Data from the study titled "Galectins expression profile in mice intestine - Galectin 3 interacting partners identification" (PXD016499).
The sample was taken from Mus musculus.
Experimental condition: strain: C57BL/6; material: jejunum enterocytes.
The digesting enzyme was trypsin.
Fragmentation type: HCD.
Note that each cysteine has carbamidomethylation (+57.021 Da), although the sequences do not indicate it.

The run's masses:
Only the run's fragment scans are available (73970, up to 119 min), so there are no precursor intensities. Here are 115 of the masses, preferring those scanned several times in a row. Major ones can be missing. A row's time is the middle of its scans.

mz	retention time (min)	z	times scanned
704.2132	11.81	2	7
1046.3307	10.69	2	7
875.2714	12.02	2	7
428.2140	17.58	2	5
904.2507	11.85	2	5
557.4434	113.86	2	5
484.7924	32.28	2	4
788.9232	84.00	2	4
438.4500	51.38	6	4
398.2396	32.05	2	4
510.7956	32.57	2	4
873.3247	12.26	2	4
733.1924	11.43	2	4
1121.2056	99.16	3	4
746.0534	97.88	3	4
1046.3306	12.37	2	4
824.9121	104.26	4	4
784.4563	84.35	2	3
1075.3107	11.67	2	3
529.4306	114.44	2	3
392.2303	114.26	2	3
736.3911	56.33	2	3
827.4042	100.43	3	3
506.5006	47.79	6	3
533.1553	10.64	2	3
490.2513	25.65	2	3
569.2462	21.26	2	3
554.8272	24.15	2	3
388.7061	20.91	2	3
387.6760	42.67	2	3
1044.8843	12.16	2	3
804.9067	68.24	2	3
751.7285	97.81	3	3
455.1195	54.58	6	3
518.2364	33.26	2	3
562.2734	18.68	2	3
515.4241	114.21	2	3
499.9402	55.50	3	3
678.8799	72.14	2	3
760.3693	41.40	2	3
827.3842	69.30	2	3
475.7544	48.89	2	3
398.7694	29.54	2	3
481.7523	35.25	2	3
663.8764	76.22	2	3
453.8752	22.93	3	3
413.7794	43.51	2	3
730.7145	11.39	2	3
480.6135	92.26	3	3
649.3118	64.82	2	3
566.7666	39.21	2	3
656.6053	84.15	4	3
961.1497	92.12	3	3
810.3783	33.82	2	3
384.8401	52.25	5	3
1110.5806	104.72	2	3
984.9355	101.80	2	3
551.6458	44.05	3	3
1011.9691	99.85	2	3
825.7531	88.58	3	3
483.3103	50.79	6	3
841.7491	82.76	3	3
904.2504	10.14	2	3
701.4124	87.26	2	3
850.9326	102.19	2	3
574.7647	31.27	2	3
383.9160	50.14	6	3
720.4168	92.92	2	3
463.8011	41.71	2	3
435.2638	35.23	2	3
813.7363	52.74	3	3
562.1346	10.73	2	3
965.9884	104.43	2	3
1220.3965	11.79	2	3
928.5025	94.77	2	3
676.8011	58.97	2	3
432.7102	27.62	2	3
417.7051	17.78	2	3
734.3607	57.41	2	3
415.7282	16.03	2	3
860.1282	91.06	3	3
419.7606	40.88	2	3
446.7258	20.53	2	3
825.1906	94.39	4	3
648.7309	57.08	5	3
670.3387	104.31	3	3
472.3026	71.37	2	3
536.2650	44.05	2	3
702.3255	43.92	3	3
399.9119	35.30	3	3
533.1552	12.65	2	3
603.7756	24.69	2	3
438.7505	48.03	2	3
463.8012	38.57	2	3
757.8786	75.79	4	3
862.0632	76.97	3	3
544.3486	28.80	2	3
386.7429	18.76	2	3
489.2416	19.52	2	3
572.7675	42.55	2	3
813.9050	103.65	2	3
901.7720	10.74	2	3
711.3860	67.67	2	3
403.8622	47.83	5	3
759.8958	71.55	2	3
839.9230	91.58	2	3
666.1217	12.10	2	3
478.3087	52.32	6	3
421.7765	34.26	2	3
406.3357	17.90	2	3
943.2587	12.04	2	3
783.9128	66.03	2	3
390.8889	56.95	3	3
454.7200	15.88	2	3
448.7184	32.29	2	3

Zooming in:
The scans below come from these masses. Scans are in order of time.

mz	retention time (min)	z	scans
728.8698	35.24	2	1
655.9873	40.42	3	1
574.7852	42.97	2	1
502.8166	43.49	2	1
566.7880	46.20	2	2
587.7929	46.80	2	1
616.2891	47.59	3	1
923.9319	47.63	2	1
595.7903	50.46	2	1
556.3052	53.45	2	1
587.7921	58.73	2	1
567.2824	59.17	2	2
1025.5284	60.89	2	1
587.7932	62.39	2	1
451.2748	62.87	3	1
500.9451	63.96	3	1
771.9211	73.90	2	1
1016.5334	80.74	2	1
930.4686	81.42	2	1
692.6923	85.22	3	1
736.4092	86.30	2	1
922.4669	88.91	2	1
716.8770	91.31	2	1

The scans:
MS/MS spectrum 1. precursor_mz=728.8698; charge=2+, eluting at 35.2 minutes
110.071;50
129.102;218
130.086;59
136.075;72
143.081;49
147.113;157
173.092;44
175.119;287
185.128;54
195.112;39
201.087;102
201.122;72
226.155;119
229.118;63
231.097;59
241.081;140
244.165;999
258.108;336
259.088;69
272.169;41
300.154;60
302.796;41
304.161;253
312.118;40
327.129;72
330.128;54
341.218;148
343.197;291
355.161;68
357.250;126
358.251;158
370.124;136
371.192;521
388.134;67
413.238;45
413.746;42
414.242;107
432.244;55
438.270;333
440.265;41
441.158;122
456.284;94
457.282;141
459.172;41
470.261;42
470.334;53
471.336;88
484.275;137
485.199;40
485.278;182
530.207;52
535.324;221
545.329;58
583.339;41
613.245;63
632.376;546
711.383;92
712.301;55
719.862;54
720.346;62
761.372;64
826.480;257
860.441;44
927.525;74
Matches:
1. EEEAATPPPPPPPK (0.99)
Labelled peaks: [(129.102, "y1-H2O"), (130.086, "y1-NH3"), (143.081, "internal AA"), (147.113, "y1"), (173.092, "internal AT"), (195.112, "internal PP"), (201.087, "internal EA"), (226.155, "y2-H2O"), (231.097, "a2"), (241.081, "b2-H2O"), (244.165, "y2"), (312.118, "internal EEA-H2O"), (330.128, "internal EEA"), (341.218, "y3"), (370.124, "b3-H2O"), (388.134, "b3"), (413.746, "y8^2"), (438.270, "y4"), (441.158, "b4-H2O"), (459.172, "b4"), (530.207, "b5"), (535.324, "y5"), (613.245, "b6-H2O"), (632.376, "y6"), (719.862, "parent-H2O^2"), (826.480, "y8"), (927.525, "y9")]

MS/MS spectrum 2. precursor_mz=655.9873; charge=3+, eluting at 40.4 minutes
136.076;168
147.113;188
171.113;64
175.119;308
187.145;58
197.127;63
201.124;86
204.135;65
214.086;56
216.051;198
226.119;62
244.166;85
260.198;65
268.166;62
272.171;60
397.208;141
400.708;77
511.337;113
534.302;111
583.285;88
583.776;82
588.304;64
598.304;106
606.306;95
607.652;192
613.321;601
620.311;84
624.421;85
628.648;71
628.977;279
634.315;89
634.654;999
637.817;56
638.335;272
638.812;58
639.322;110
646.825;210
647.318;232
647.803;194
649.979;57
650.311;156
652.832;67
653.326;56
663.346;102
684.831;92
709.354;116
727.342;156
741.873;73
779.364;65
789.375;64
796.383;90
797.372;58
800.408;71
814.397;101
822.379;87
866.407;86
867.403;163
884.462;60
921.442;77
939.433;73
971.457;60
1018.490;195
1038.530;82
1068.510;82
Matches:
1. RILQLCM[Oxidation]GNHELYM[Oxidation]R (0.90)
Labelled peaks: [(136.076, "imm(Y)"), (175.119, "y1"), (511.337, "b4"), (534.302, "y4-CH4SO"), (598.304, "y4"), (620.311, "b10^2"), (624.421, "b5"), (634.654, "parent-CH4SO^3"), (649.979, "parent-H2O^3"), (650.311, "parent-NH3^3"), (663.346, "y5-CH4SO"), (684.831, "b11^2"), (727.342, "y5"), (800.408, "y6-CH4SO"), (814.397, "b13-NH3^2")]

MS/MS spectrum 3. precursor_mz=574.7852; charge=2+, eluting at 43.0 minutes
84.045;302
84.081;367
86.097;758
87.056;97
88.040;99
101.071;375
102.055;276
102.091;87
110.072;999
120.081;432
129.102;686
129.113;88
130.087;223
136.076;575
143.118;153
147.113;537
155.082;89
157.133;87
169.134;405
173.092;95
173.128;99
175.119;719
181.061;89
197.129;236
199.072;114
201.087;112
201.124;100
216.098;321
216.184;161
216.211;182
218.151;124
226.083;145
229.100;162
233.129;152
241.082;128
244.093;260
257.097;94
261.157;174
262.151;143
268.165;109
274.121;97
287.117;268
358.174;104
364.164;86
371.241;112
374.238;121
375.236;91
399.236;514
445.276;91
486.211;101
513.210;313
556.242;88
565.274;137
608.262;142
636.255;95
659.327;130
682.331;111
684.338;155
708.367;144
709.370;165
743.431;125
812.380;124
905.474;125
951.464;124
Matches:
1. NEAEM[Oxidation]LAINK (0.99)
Labelled peaks: [(84.045, "imm(E-H2O)"), (84.081, "imm(K-NH3)"), (86.097, "imm(L/I)"), (87.056, "a1"), (102.055, "imm(E)"), (129.102, "y1-H2O"), (130.087, "y1-NH3"), (147.113, "y1"), (216.098, "a2"), (226.083, "b2-H2O"), (244.093, "b2"), (261.157, "y2"), (374.238, "y3"), (445.276, "y4"), (905.474, "y8")]

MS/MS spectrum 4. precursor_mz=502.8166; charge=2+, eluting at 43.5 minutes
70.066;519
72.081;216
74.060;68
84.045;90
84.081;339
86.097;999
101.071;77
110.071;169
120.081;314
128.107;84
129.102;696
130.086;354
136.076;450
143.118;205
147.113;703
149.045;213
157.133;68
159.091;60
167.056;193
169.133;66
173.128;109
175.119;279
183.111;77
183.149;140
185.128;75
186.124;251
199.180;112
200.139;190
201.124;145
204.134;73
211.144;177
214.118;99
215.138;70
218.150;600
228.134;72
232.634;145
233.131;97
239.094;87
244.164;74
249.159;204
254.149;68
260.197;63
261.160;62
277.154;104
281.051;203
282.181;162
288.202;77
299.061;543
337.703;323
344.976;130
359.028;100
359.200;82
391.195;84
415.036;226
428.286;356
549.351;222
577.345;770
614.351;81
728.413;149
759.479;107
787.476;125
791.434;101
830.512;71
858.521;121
Matches:
1. [Delta:H(2)C(2)]-RSPPIPLAK (0.50)
Labelled peaks: [(70.066, "imm(P)"), (84.081, "imm(K-NH3)"), (86.097, "imm(L/I)"), (129.102, "y1-H2O"), (130.086, "y1-NH3"), (147.113, "y1"), (200.139, "y2-H2O"), (201.124, "y2-NH3"), (218.150, "y2"), (232.634, "b4^2"), (282.181, "internal PLA"), (337.703, "b6^2"), (428.286, "y4"), (549.351, "a5"), (577.345, "b5"), (787.476, "b7"), (858.521, "b8")]

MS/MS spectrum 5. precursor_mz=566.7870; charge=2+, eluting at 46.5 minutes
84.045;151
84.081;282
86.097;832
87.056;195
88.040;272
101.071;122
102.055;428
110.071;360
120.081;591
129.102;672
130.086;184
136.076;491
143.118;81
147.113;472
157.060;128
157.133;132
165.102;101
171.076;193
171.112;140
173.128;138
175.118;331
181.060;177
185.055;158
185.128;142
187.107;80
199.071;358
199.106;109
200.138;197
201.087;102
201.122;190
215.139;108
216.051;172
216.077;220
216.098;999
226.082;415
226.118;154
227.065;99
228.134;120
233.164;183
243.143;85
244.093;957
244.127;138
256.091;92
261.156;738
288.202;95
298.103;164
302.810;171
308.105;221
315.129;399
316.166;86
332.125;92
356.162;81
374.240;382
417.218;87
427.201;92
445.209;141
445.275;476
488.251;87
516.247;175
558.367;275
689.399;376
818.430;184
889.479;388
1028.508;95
Relative to scan 3, this peptide measures about 16.00 Da lighter. The peaks in common include scan 3's b2, y1, y2, y3 and y4. Shifted by that mass: that scan's y8 to 889.479.
Matches:
1. NEAEMLAINK (0.99)
Labelled peaks: [(84.045, "imm(E-H2O)"), (84.081, "imm(K-NH3)"), (86.097, "imm(L/I)"), (87.056, "a1"), (102.055, "imm(E)"), (129.102, "y1-H2O"), (130.086, "y1-NH3"), (147.113, "y1"), (157.133, "internal LA-CO"), (185.128, "internal LA"), (200.138, "internal IN-CO"), (201.087, "internal EA"), (216.098, "a2"), (226.082, "b2-H2O"), (227.065, "b2-NH3"), (228.134, "internal IN"), (243.143, "y2-H2O"), (244.093, "b2"), (244.127, "y2-NH3"), (261.156, "y2"), (298.103, "b3-NH3"), (315.129, "b3"), (316.166, "internal MLA"), (332.125, "internal AEM"), (374.240, "y3"), (445.209, "internal AEML"), (445.275, "y4"), (689.399, "y6"), (889.479, "y8")]

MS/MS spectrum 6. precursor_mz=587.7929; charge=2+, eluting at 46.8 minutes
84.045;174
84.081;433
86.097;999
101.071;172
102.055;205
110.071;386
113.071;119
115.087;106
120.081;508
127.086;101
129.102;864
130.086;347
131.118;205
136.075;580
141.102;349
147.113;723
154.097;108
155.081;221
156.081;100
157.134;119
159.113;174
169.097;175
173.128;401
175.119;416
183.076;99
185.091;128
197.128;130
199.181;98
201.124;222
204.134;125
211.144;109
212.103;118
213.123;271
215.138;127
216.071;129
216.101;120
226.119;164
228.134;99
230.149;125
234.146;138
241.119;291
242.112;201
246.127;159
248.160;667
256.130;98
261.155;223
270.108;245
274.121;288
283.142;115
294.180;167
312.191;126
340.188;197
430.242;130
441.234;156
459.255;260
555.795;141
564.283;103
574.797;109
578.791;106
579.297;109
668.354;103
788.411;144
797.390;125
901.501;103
Matches: none found

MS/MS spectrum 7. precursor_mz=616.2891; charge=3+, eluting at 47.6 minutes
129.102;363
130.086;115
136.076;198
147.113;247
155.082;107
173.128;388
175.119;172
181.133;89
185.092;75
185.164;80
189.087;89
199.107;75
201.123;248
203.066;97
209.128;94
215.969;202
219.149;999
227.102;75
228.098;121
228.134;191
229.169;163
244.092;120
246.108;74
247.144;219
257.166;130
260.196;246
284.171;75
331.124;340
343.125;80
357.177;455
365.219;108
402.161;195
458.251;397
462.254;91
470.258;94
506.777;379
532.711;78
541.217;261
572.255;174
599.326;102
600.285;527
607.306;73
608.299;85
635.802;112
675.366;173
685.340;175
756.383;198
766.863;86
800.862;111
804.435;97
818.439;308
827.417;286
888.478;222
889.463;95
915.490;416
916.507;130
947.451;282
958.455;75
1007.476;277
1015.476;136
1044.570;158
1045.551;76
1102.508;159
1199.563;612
Matches:
1. FVSDQAPSGMAALCQHK (0.99)
Labelled peaks: [(129.102, "y1-H2O"), (130.086, "y1-NH3"), (147.113, "y1"), (219.149, "a2"), (247.144, "b2"), (284.171, "y2"), (331.124, "internal SDQ"), (402.161, "internal SDQA"), (572.255, "y4"), (600.285, "y11^2"), (635.802, "y12^2"), (685.340, "y5"), (756.383, "y6"), (800.862, "y15^2"), (827.417, "y7"), (958.455, "y8"), (1015.476, "y9"), (1102.508, "y10"), (1199.563, "y11")]

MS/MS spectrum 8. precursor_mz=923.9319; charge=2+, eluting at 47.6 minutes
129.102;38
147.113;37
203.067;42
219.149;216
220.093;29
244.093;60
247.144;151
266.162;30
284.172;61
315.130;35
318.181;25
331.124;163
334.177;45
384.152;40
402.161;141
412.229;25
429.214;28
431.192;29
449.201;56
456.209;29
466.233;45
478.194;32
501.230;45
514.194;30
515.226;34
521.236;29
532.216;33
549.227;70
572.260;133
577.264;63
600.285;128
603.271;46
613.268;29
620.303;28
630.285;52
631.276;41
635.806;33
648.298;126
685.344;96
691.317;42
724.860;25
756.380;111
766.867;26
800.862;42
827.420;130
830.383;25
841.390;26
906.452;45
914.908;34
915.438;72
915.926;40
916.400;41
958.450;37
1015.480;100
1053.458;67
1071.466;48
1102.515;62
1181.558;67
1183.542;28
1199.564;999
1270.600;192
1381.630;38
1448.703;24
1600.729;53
Same neutral mass as scan 7, in a different charge state and at about the same time. Recurring here: that scan's y7, y8, y9, y10, y11, y11^2, y12^2 and y15^2.
Matches:
1. FVSDQAPSGMAALCQHK (0.99)
Labelled peaks: [(129.102, "y1-H2O"), (147.113, "y1"), (203.067, "internal SD"), (219.149, "a2"), (244.093, "internal DQ"), (247.144, "b2"), (266.162, "y2-H2O"), (284.172, "y2"), (315.130, "internal DQA"), (331.124, "internal SDQ"), (334.177, "b3"), (402.161, "internal SDQA"), (412.229, "y3"), (431.192, "b4-H2O"), (449.201, "b4"), (515.226, "internal PSGMAA"), (572.260, "y4"), (577.264, "b5"), (600.285, "y11^2"), (620.303, "a6"), (630.285, "b6-H2O"), (631.276, "b6-NH3"), (635.806, "y12^2"), (648.298, "b6"), (685.344, "y5"), (691.317, "y13-NH3^2"), (756.380, "y6"), (800.862, "y15^2"), (827.420, "y7"), (841.390, "y16-H2O^2"), (958.450, "y8"), (1015.480, "y9"), (1102.515, "y10"), (1181.558, "y11-H2O"), (1199.564, "y11"), (1270.600, "y12"), (1381.630, "y13-NH3"), (1600.729, "y15")]

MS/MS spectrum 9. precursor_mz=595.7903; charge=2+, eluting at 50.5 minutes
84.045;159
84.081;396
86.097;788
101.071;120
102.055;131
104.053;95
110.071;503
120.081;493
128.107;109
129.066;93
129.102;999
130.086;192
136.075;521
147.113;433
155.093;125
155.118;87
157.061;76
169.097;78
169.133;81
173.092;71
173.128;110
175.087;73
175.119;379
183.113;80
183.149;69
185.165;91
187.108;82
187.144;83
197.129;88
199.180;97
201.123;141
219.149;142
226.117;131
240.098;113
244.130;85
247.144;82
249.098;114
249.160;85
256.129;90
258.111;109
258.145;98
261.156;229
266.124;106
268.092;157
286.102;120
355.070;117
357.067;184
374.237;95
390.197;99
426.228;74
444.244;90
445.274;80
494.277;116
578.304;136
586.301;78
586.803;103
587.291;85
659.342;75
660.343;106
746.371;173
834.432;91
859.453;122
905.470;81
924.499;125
Compared with scan 3, the neutral mass is about 42.01 Da heavier. The peaks in common include scan 3's y1, y2, y3, y4 and y8. Moved by the same mass: scan 3's b2 to 286.102.
Matches:
1. [Acetyl]-NEAEM[Oxidation]LAINK (0.90)
Labelled peaks: [(84.045, "imm(E-H2O)"), (84.081, "imm(K-NH3)"), (86.097, "imm(L/I)"), (102.055, "imm(E)"), (104.053, "imm(M)"), (129.066, "a1"), (129.102, "y1-H2O"), (130.086, "y1-NH3"), (147.113, "y1"), (157.061, "b1"), (244.130, "y2-NH3"), (258.111, "a2"), (261.156, "y2"), (268.092, "b2-H2O"), (286.102, "b2"), (374.237, "y3"), (445.274, "y4"), (834.432, "y7"), (905.470, "y8")]

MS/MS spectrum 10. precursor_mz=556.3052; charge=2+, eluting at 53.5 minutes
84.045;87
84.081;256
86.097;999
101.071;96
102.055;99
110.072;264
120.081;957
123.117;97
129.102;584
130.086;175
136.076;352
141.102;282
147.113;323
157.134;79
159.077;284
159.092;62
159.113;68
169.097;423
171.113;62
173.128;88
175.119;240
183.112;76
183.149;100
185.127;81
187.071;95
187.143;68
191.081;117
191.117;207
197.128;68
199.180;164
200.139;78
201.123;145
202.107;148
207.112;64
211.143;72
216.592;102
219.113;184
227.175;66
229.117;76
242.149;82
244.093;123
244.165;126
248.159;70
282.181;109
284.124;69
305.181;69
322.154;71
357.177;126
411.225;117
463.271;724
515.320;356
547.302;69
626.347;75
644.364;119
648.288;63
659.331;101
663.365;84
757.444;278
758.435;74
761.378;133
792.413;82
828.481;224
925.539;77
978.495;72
Matches:
1. DAPALEPLGTK (0.99)
Labelled peaks: [(84.045, "imm(E-H2O)"), (84.081, "imm(K-NH3)"), (86.097, "imm(L/I)"), (102.055, "imm(E)"), (129.102, "y1-H2O"), (130.086, "y1-NH3"), (147.113, "y1"), (159.077, "a2"), (187.071, "b2"), (248.159, "y2"), (282.181, "internal PAL"), (284.124, "b3"), (305.181, "y3"), (411.225, "internal PALE"), (463.271, "y9^2"), (515.320, "y5"), (547.302, "parent-H2O^2"), (626.347, "y6-H2O"), (644.364, "y6"), (757.444, "y7"), (828.481, "y8"), (925.539, "y9")]

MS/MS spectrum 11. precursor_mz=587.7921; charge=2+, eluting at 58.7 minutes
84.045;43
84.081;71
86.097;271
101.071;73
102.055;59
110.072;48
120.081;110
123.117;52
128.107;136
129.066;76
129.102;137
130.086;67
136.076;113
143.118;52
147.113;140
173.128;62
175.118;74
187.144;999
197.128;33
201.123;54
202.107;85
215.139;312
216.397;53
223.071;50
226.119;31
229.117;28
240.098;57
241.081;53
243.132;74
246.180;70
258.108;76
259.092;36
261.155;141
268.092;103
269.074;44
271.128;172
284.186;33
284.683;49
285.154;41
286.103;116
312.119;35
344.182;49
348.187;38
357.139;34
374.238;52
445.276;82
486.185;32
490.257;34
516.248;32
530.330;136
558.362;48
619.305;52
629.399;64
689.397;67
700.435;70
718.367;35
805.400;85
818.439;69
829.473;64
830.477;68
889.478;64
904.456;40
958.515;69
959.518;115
Against scan 9, the neutral mass is about 16.00 Da lighter. Recurring here: scan 9's b2, y1, y2, y3 and y4. Moved by the same mass: that scan's y7 to 818.439, y8 to 889.478.
Matches:
1. [Acetyl]-NEAEMLAINK (0.80)
Labelled peaks: [(84.045, "imm(E-H2O)"), (84.081, "imm(K-NH3)"), (86.097, "imm(L/I)"), (102.055, "imm(E)"), (129.066, "a1"), (129.102, "y1-H2O"), (130.086, "y1-NH3"), (147.113, "y1"), (258.108, "a2"), (261.155, "y2"), (268.092, "b2-H2O"), (269.074, "b2-NH3"), (286.103, "b2"), (357.139, "b3"), (374.238, "y3"), (445.276, "y4"), (486.185, "b4"), (558.362, "y5"), (689.397, "y6"), (818.439, "y7"), (889.478, "y8")]

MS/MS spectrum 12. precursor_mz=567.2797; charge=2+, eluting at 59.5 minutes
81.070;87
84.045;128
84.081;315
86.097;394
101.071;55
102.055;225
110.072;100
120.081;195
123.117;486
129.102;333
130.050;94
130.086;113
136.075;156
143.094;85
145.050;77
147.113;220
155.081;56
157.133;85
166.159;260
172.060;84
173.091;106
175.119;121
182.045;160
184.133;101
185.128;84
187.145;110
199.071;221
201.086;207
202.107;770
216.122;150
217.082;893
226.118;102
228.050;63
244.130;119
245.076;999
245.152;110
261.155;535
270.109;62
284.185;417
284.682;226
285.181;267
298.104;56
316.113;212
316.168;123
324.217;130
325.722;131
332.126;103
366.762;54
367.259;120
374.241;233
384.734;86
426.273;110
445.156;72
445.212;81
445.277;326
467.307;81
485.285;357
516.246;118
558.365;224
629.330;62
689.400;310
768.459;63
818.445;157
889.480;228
Relative to scan 5, the neutral mass is about 0.99 Da heavier. Recurring here: scan 5's y1, y2, y3, y4, y6 and y8. Shifted by that mass: scan 5's b2 to 245.076, b3 to 316.113.
Matches:
1. N[Deamidated]EAEMLAINK (0.95)
Labelled peaks: [(84.045, "imm(E-H2O)"), (84.081, "imm(K-NH3)"), (86.097, "imm(L/I)"), (102.055, "imm(E)"), (129.102, "y1-H2O"), (130.086, "y1-NH3"), (147.113, "y1"), (157.133, "internal LA-CO"), (173.091, "internal EA-CO"), (185.128, "internal LA"), (201.086, "internal EA"), (217.082, "a2"), (228.050, "b2-NH3"), (244.130, "y2-NH3"), (245.076, "b2"), (261.155, "y2"), (298.104, "b3-H2O"), (316.113, "b3"), (316.168, "internal MLA"), (332.126, "internal AEM"), (374.241, "y3"), (445.156, "b4"), (445.212, "internal AEML"), (445.277, "y4"), (558.365, "y5"), (689.400, "y6"), (818.445, "y7"), (889.480, "y8")]

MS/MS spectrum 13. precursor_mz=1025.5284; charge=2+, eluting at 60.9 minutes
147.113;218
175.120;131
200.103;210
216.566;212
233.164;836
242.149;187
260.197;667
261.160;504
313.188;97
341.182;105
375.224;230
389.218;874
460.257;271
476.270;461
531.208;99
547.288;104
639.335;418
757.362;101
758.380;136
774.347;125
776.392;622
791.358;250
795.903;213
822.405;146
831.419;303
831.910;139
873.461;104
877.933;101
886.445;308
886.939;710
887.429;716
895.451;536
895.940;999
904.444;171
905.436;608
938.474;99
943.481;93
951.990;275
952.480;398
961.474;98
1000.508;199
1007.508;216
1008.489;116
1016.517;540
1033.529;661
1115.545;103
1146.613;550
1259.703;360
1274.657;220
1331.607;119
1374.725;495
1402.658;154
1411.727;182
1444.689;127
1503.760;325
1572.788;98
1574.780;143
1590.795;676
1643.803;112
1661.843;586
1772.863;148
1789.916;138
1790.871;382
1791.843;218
Matches:
1. FLQASEDLLKEHYTDLK (0.99)
Labelled peaks: [(147.113, "y1"), (200.103, "internal QA"), (233.164, "a2"), (242.149, "internal LQ"), (260.197, "y2"), (261.160, "b2"), (313.188, "internal LQA"), (375.224, "y3"), (389.218, "b3"), (460.257, "b4"), (476.270, "y4"), (547.288, "b5"), (639.335, "y5"), (758.380, "y6-H2O"), (776.392, "y6"), (791.358, "b7"), (795.903, "y13^2"), (822.405, "y14-H2O^2"), (831.419, "y14^2"), (886.939, "b15-H2O^2"), (895.451, "y15^2"), (895.940, "b15^2"), (904.444, "b8"), (905.436, "y7"), (943.481, "b16-H2O^2"), (951.990, "y16^2"), (952.480, "b16^2"), (1000.508, "b9-NH3"), (1016.517, "parent-H2O^2"), (1033.529, "y8"), (1146.613, "y9"), (1259.703, "y10"), (1274.657, "b11"), (1374.725, "y11"), (1411.727, "b12"), (1503.760, "y12"), (1572.788, "y13-H2O"), (1574.780, "b13"), (1590.795, "y13"), (1661.843, "y14"), (1772.863, "b15-H2O"), (1789.916, "y15"), (1790.871, "b15")]

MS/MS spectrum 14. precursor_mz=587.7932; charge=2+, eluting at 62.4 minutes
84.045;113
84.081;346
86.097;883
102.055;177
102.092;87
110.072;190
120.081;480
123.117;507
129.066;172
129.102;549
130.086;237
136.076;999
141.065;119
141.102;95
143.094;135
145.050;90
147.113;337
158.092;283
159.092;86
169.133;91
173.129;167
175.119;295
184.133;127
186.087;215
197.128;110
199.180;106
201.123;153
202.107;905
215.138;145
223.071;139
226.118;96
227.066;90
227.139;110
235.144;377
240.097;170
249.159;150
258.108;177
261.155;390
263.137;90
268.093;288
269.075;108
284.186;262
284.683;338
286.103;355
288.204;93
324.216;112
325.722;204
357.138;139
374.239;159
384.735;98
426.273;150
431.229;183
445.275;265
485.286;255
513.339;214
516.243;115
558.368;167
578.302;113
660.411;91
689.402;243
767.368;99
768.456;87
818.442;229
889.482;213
Against scan 9, this peptide measures about 15.99 Da lighter. Recurring here: scan 9's b2, y1, y2, y3 and y4. Shifted by that mass: that scan's y7 to 818.442, y8 to 889.482.
Matches:
1. [Acetyl]-NEAEMLAINK (0.75)
Labelled peaks: [(84.045, "imm(E-H2O)"), (84.081, "imm(K-NH3)"), (86.097, "imm(L/I)"), (102.055, "imm(E)"), (129.066, "a1"), (129.102, "y1-H2O"), (130.086, "y1-NH3"), (147.113, "y1"), (258.108, "a2"), (261.155, "y2"), (268.093, "b2-H2O"), (269.075, "b2-NH3"), (286.103, "b2"), (357.138, "b3"), (374.239, "y3"), (445.275, "y4"), (689.402, "y6"), (818.442, "y7"), (889.482, "y8")]

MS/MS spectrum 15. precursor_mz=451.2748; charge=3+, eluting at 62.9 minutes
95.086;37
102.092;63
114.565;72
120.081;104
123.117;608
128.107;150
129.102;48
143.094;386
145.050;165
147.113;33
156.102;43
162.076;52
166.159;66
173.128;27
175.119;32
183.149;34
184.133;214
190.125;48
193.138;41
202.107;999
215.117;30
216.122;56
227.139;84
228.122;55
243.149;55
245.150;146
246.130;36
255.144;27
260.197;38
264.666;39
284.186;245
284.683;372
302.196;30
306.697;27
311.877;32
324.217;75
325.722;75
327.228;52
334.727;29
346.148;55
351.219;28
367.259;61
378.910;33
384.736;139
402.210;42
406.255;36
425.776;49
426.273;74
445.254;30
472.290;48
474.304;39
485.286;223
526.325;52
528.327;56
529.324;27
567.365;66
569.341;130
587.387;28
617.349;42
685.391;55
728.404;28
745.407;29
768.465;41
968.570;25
Matches: unknown

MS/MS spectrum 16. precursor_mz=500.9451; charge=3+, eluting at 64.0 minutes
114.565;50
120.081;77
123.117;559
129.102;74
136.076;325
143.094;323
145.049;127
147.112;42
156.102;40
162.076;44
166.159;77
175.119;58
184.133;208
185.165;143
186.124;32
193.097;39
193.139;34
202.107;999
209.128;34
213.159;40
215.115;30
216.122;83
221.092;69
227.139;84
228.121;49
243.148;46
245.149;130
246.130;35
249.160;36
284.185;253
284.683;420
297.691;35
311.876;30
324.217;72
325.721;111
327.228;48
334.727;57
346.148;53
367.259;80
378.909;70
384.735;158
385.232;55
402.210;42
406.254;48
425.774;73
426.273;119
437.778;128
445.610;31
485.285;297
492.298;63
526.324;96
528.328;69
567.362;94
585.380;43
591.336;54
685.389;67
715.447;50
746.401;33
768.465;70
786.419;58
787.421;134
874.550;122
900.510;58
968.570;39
Matches:
1. YGVSGYPTLKIFR (0.90)
Labelled peaks: [(120.081, "imm(F)"), (136.076, "imm(Y)"), (175.119, "y1"), (193.097, "a2"), (221.092, "b2"), (437.778, "y7^2"), (591.336, "y10^2"), (874.550, "y7")]

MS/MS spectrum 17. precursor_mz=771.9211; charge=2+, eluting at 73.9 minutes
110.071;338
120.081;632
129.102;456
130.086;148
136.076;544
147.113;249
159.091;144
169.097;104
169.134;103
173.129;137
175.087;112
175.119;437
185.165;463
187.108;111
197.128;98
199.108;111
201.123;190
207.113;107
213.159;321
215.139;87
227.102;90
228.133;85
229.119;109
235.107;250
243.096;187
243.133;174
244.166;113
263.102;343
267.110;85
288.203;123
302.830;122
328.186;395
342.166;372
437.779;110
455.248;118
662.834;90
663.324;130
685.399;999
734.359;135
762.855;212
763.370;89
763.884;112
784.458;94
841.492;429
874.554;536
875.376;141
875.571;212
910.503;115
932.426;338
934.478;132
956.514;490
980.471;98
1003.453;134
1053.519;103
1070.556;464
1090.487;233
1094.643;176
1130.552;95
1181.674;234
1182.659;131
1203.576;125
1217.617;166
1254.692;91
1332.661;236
Matches:
1. FDVSGYPTLKIFR (0.65)
Labelled peaks: [(120.081, "imm(F)"), (136.076, "imm(Y)"), (175.119, "y1"), (235.107, "a2"), (263.102, "b2"), (437.779, "y7^2"), (874.554, "y7"), (980.471, "b9"), (1094.643, "y9"), (1181.674, "y10")]

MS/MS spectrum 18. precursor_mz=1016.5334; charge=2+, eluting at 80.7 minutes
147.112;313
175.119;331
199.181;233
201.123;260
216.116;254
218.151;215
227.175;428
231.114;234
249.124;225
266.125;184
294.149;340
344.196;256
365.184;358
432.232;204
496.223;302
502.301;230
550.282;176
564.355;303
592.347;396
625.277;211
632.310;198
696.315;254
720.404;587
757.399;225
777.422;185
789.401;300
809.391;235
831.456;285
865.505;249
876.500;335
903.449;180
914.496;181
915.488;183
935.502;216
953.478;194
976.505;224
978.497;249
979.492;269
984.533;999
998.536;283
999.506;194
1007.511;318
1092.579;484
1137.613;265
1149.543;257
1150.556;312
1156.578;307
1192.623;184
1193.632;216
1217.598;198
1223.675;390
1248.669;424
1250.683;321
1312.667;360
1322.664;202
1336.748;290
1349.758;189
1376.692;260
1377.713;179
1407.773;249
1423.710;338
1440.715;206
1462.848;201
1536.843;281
Matches:
1. LLVEHQGVSFLLAEMAM[Oxidation]K (0.99)
Labelled peaks: [(147.112, "y1"), (199.181, "a2"), (227.175, "b2"), (266.125, "internal HQ"), (294.149, "y2"), (365.184, "y3"), (496.223, "y4"), (592.347, "b5"), (625.277, "y5"), (632.310, "y6-CH4SO"), (696.315, "y6"), (720.404, "b6"), (757.399, "y14-CH4SO^2"), (777.422, "b7"), (789.401, "y14^2"), (809.391, "y7"), (876.500, "b8"), (903.449, "y16^2"), (984.533, "parent-CH4SO^2"), (1007.511, "parent-H2O^2"), (1092.579, "b10-H2O"), (1156.578, "y10"), (1223.675, "b11"), (1248.669, "y12-CH4SO"), (1312.667, "y12"), (1336.748, "b12"), (1407.773, "b13"), (1423.710, "y13-NH3"), (1440.715, "y13"), (1536.843, "b14")]
Probable second peptide in the scan: FTLSCTETLM[Oxidation]SELGNIAK (2+), giving y2 218.151, b2 249.124, y5 502.301, y8 831.456, y9 978.497, y11 1192.623

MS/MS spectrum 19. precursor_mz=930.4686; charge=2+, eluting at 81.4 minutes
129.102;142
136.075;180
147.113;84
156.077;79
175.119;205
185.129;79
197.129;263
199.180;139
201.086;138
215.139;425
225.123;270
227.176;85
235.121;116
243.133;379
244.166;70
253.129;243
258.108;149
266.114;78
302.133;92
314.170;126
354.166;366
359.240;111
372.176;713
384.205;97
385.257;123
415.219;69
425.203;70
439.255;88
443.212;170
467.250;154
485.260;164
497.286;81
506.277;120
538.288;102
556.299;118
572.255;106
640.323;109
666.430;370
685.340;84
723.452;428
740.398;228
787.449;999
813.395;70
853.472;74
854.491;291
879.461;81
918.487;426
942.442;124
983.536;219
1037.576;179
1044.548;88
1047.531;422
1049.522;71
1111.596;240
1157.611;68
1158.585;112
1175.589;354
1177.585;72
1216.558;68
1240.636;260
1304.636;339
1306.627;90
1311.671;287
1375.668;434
Matches:
1. EIEIAEQEMPALM[Oxidation]ALR (0.99)
Labelled peaks: [(175.119, "y1"), (185.129, "internal IA"), (201.086, "internal AE"), (215.139, "a2"), (225.123, "b2-H2O"), (243.133, "b2"), (258.108, "internal EQ"), (314.170, "internal EIA"), (354.166, "b3-H2O"), (359.240, "y3"), (372.176, "b3"), (443.212, "internal EIAE"), (467.250, "b4-H2O"), (485.260, "b4"), (506.277, "y4"), (538.288, "b5-H2O"), (556.299, "b5"), (685.340, "b6"), (723.452, "y7-CH4SO"), (787.449, "y7"), (813.395, "b7"), (854.491, "y8-CH4SO"), (918.487, "y8"), (942.442, "b8"), (983.536, "y9-CH4SO"), (1047.531, "y9"), (1111.596, "y10-CH4SO"), (1175.589, "y10"), (1240.636, "y11-CH4SO"), (1304.636, "y11"), (1311.671, "y12-CH4SO"), (1375.668, "y12")]

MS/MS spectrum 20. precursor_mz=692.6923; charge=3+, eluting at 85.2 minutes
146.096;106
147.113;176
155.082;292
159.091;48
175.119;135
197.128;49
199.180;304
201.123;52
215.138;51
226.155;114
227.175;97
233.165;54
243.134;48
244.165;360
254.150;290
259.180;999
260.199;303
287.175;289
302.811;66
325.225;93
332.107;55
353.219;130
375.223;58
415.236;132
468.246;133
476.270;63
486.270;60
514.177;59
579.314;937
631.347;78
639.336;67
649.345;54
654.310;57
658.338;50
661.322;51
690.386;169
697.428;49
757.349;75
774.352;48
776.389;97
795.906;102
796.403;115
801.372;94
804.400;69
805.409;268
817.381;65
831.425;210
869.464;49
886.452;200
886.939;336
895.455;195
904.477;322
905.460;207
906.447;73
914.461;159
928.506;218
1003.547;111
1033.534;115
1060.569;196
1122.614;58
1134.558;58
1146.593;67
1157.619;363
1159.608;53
Relative to scan 13, the neutral mass is about 26.01 Da heavier. Shared peaks include scan 13's y3, y4, y5, y6, y8, y13^2, y14^2 and y15^2. Shifted by that mass: that scan's b2 to 287.175, b3 to 415.236, b4 to 486.270, b7 to 817.381.
Matches:
1. [Delta:H(2)C(2)]-FLQASEDLLKEHYTDLK (0.85)
Labelled peaks: [(146.096, "a1"), (147.113, "y1"), (259.180, "a2"), (260.199, "y2"), (287.175, "b2"), (332.107, "internal SED"), (375.223, "y3"), (415.236, "b3"), (476.270, "y4"), (486.270, "b4"), (639.336, "y5"), (776.389, "y6"), (795.906, "y13^2"), (796.403, "y13^2+i"), (817.381, "b7"), (831.425, "y14^2"), (886.452, "y15-H2O^2"), (886.939, "y15-NH3^2"), (895.455, "y15^2"), (1033.534, "y8")]

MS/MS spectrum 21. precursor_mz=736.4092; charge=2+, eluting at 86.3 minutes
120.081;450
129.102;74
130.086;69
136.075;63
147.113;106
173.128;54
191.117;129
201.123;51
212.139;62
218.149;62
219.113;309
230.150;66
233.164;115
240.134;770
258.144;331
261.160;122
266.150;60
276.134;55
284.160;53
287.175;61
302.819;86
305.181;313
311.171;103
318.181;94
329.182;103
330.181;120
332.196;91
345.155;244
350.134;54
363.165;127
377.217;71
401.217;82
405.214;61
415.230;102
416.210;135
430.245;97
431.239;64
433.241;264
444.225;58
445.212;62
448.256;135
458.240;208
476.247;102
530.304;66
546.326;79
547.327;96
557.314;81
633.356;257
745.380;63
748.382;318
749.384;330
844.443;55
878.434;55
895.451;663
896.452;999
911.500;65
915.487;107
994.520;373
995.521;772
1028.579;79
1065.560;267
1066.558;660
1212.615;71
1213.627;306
Matches:
1. SGSVLLAVLEEAQR (0.70)
Labelled peaks: [(458.240, "y8^2"), (745.380, "y6"), (844.443, "y7"), (915.487, "y8"), (1028.579, "y9")]
Probable second peptide in the scan: GSIFAVFDSIQSAK (2+), giving y1 147.113, y2 218.149, b3 258.144, y3 305.181, b4 405.214, y4 433.241, b5 476.247, y5 546.326, y6 633.356, y7 748.382, y8 895.451, y9 994.520, y11 1212.615

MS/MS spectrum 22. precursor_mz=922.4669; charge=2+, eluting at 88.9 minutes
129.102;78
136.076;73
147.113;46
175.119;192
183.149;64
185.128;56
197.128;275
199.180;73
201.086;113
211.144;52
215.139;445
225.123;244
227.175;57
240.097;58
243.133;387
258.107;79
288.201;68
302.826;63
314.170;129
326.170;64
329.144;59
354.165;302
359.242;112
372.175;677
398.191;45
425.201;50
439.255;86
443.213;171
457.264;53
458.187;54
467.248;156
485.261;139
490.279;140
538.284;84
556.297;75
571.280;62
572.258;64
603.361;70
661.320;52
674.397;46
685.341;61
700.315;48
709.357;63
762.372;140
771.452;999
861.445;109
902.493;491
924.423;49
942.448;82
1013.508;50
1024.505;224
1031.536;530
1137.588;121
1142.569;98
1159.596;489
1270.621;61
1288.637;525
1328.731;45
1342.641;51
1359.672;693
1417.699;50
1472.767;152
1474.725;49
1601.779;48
Compared with scan 19, this peptide measures about 16.00 Da lighter. The peaks in common include that scan's b2, b3, b4, b5, b6, b8, y1 and y3. Moved by the same mass: that scan's y4 to 490.279, y7 to 771.452, y8 to 902.493, y9 to 1031.536, y10 to 1159.596.
Matches:
1. EIEIAEQEMPALMALR (0.99)
Labelled peaks: [(175.119, "y1"), (185.128, "internal IA"), (201.086, "internal AE"), (215.139, "a2"), (225.123, "b2-H2O"), (240.097, "internal EQ-H2O"), (243.133, "b2"), (258.107, "internal EQ"), (288.201, "y2"), (314.170, "internal EIA"), (329.144, "internal AEQ"), (354.165, "b3-H2O"), (359.242, "y3"), (372.175, "b3"), (443.213, "internal EIAE"), (457.264, "a4"), (458.187, "internal AEQE"), (467.248, "b4-H2O"), (485.261, "b4"), (490.279, "y4"), (538.284, "b5-H2O"), (556.297, "b5"), (603.361, "y5"), (674.397, "y6"), (685.341, "b6"), (771.452, "y7"), (902.493, "y8"), (924.423, "b8-H2O"), (942.448, "b8"), (1031.536, "y9"), (1142.569, "y10-NH3"), (1159.596, "y10"), (1270.621, "y11-H2O"), (1288.637, "y11"), (1342.641, "y12-NH3"), (1359.672, "y12"), (1472.767, "y13")]
Probable second peptide in the scan: ILNWLKEEYNNPLIYVTENGVSR (3+), giving b2 227.175, y6 661.320, y7 762.372, y8 861.445, y9 1024.505, y10 1137.588, b11 1417.699

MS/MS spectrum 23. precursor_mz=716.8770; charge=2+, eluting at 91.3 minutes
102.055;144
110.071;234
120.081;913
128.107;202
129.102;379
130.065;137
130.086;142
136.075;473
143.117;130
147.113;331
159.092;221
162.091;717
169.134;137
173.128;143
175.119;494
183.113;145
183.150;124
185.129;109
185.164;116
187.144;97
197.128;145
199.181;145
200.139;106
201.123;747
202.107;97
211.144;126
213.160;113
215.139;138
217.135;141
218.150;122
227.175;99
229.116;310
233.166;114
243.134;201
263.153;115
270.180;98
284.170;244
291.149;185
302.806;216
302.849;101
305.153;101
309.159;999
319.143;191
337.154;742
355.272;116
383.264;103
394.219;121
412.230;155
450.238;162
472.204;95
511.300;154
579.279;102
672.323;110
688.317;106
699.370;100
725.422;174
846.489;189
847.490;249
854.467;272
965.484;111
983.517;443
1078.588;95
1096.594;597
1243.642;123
Matches:
1. [Acetyl]-FFLEETLVQHK (0.65)
Labelled peaks: [(102.055, "imm(E)"), (110.071, "imm(H)"), (120.081, "imm(F)"), (129.102, "y1-H2O"), (130.086, "y1-NH3"), (147.113, "y1"), (162.091, "a1"), (185.164, "internal LV-CO"), (187.144, "internal TL-CO"), (197.128, "internal TL-H2O"), (213.160, "internal LV"), (215.139, "internal TL"), (243.134, "internal LE"), (284.170, "y2"), (309.159, "a2"), (319.143, "b2-H2O"), (337.154, "b2"), (394.219, "y3-H2O"), (412.230, "y3"), (450.238, "b3"), (511.300, "y4"), (579.279, "b4"), (725.422, "y6"), (854.467, "y7"), (983.517, "y8"), (1078.588, "y9-H2O"), (1096.594, "y9")]

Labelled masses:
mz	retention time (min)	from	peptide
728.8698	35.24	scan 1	EEEAATPPPPPPPK
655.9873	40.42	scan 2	RILQLCM[Oxidation]GNHELYM[Oxidation]R
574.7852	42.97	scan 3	NEAEM[Oxidation]LAINK
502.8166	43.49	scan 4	[Delta:H(2)C(2)]-RSPPIPLAK (uncertain)
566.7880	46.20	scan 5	NEAEMLAINK
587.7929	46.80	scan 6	no label
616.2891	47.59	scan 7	FVSDQAPSGMAALCQHK
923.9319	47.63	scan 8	FVSDQAPSGMAALCQHK
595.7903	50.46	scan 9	[Acetyl]-NEAEM[Oxidation]LAINK
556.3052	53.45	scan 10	DAPALEPLGTK
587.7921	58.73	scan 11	[Acetyl]-NEAEMLAINK (uncertain)
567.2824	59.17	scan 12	N[Deamidated]EAEMLAINK
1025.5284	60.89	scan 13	FLQASEDLLKEHYTDLK
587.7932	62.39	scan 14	[Acetyl]-NEAEMLAINK (uncertain)
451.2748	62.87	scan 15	no label
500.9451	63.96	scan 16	YGVSGYPTLKIFR
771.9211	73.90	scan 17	FDVSGYPTLKIFR (uncertain)
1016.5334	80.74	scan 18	LLVEHQGVSFLLAEMAM[Oxidation]K
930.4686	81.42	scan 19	EIEIAEQEMPALM[Oxidation]ALR
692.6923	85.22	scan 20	[Delta:H(2)C(2)]-FLQASEDLLKEHYTDLK
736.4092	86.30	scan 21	SGSVLLAVLEEAQR (uncertain)
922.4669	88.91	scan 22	EIEIAEQEMPALMALR
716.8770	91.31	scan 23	[Acetyl]-FFLEETLVQHK (uncertain)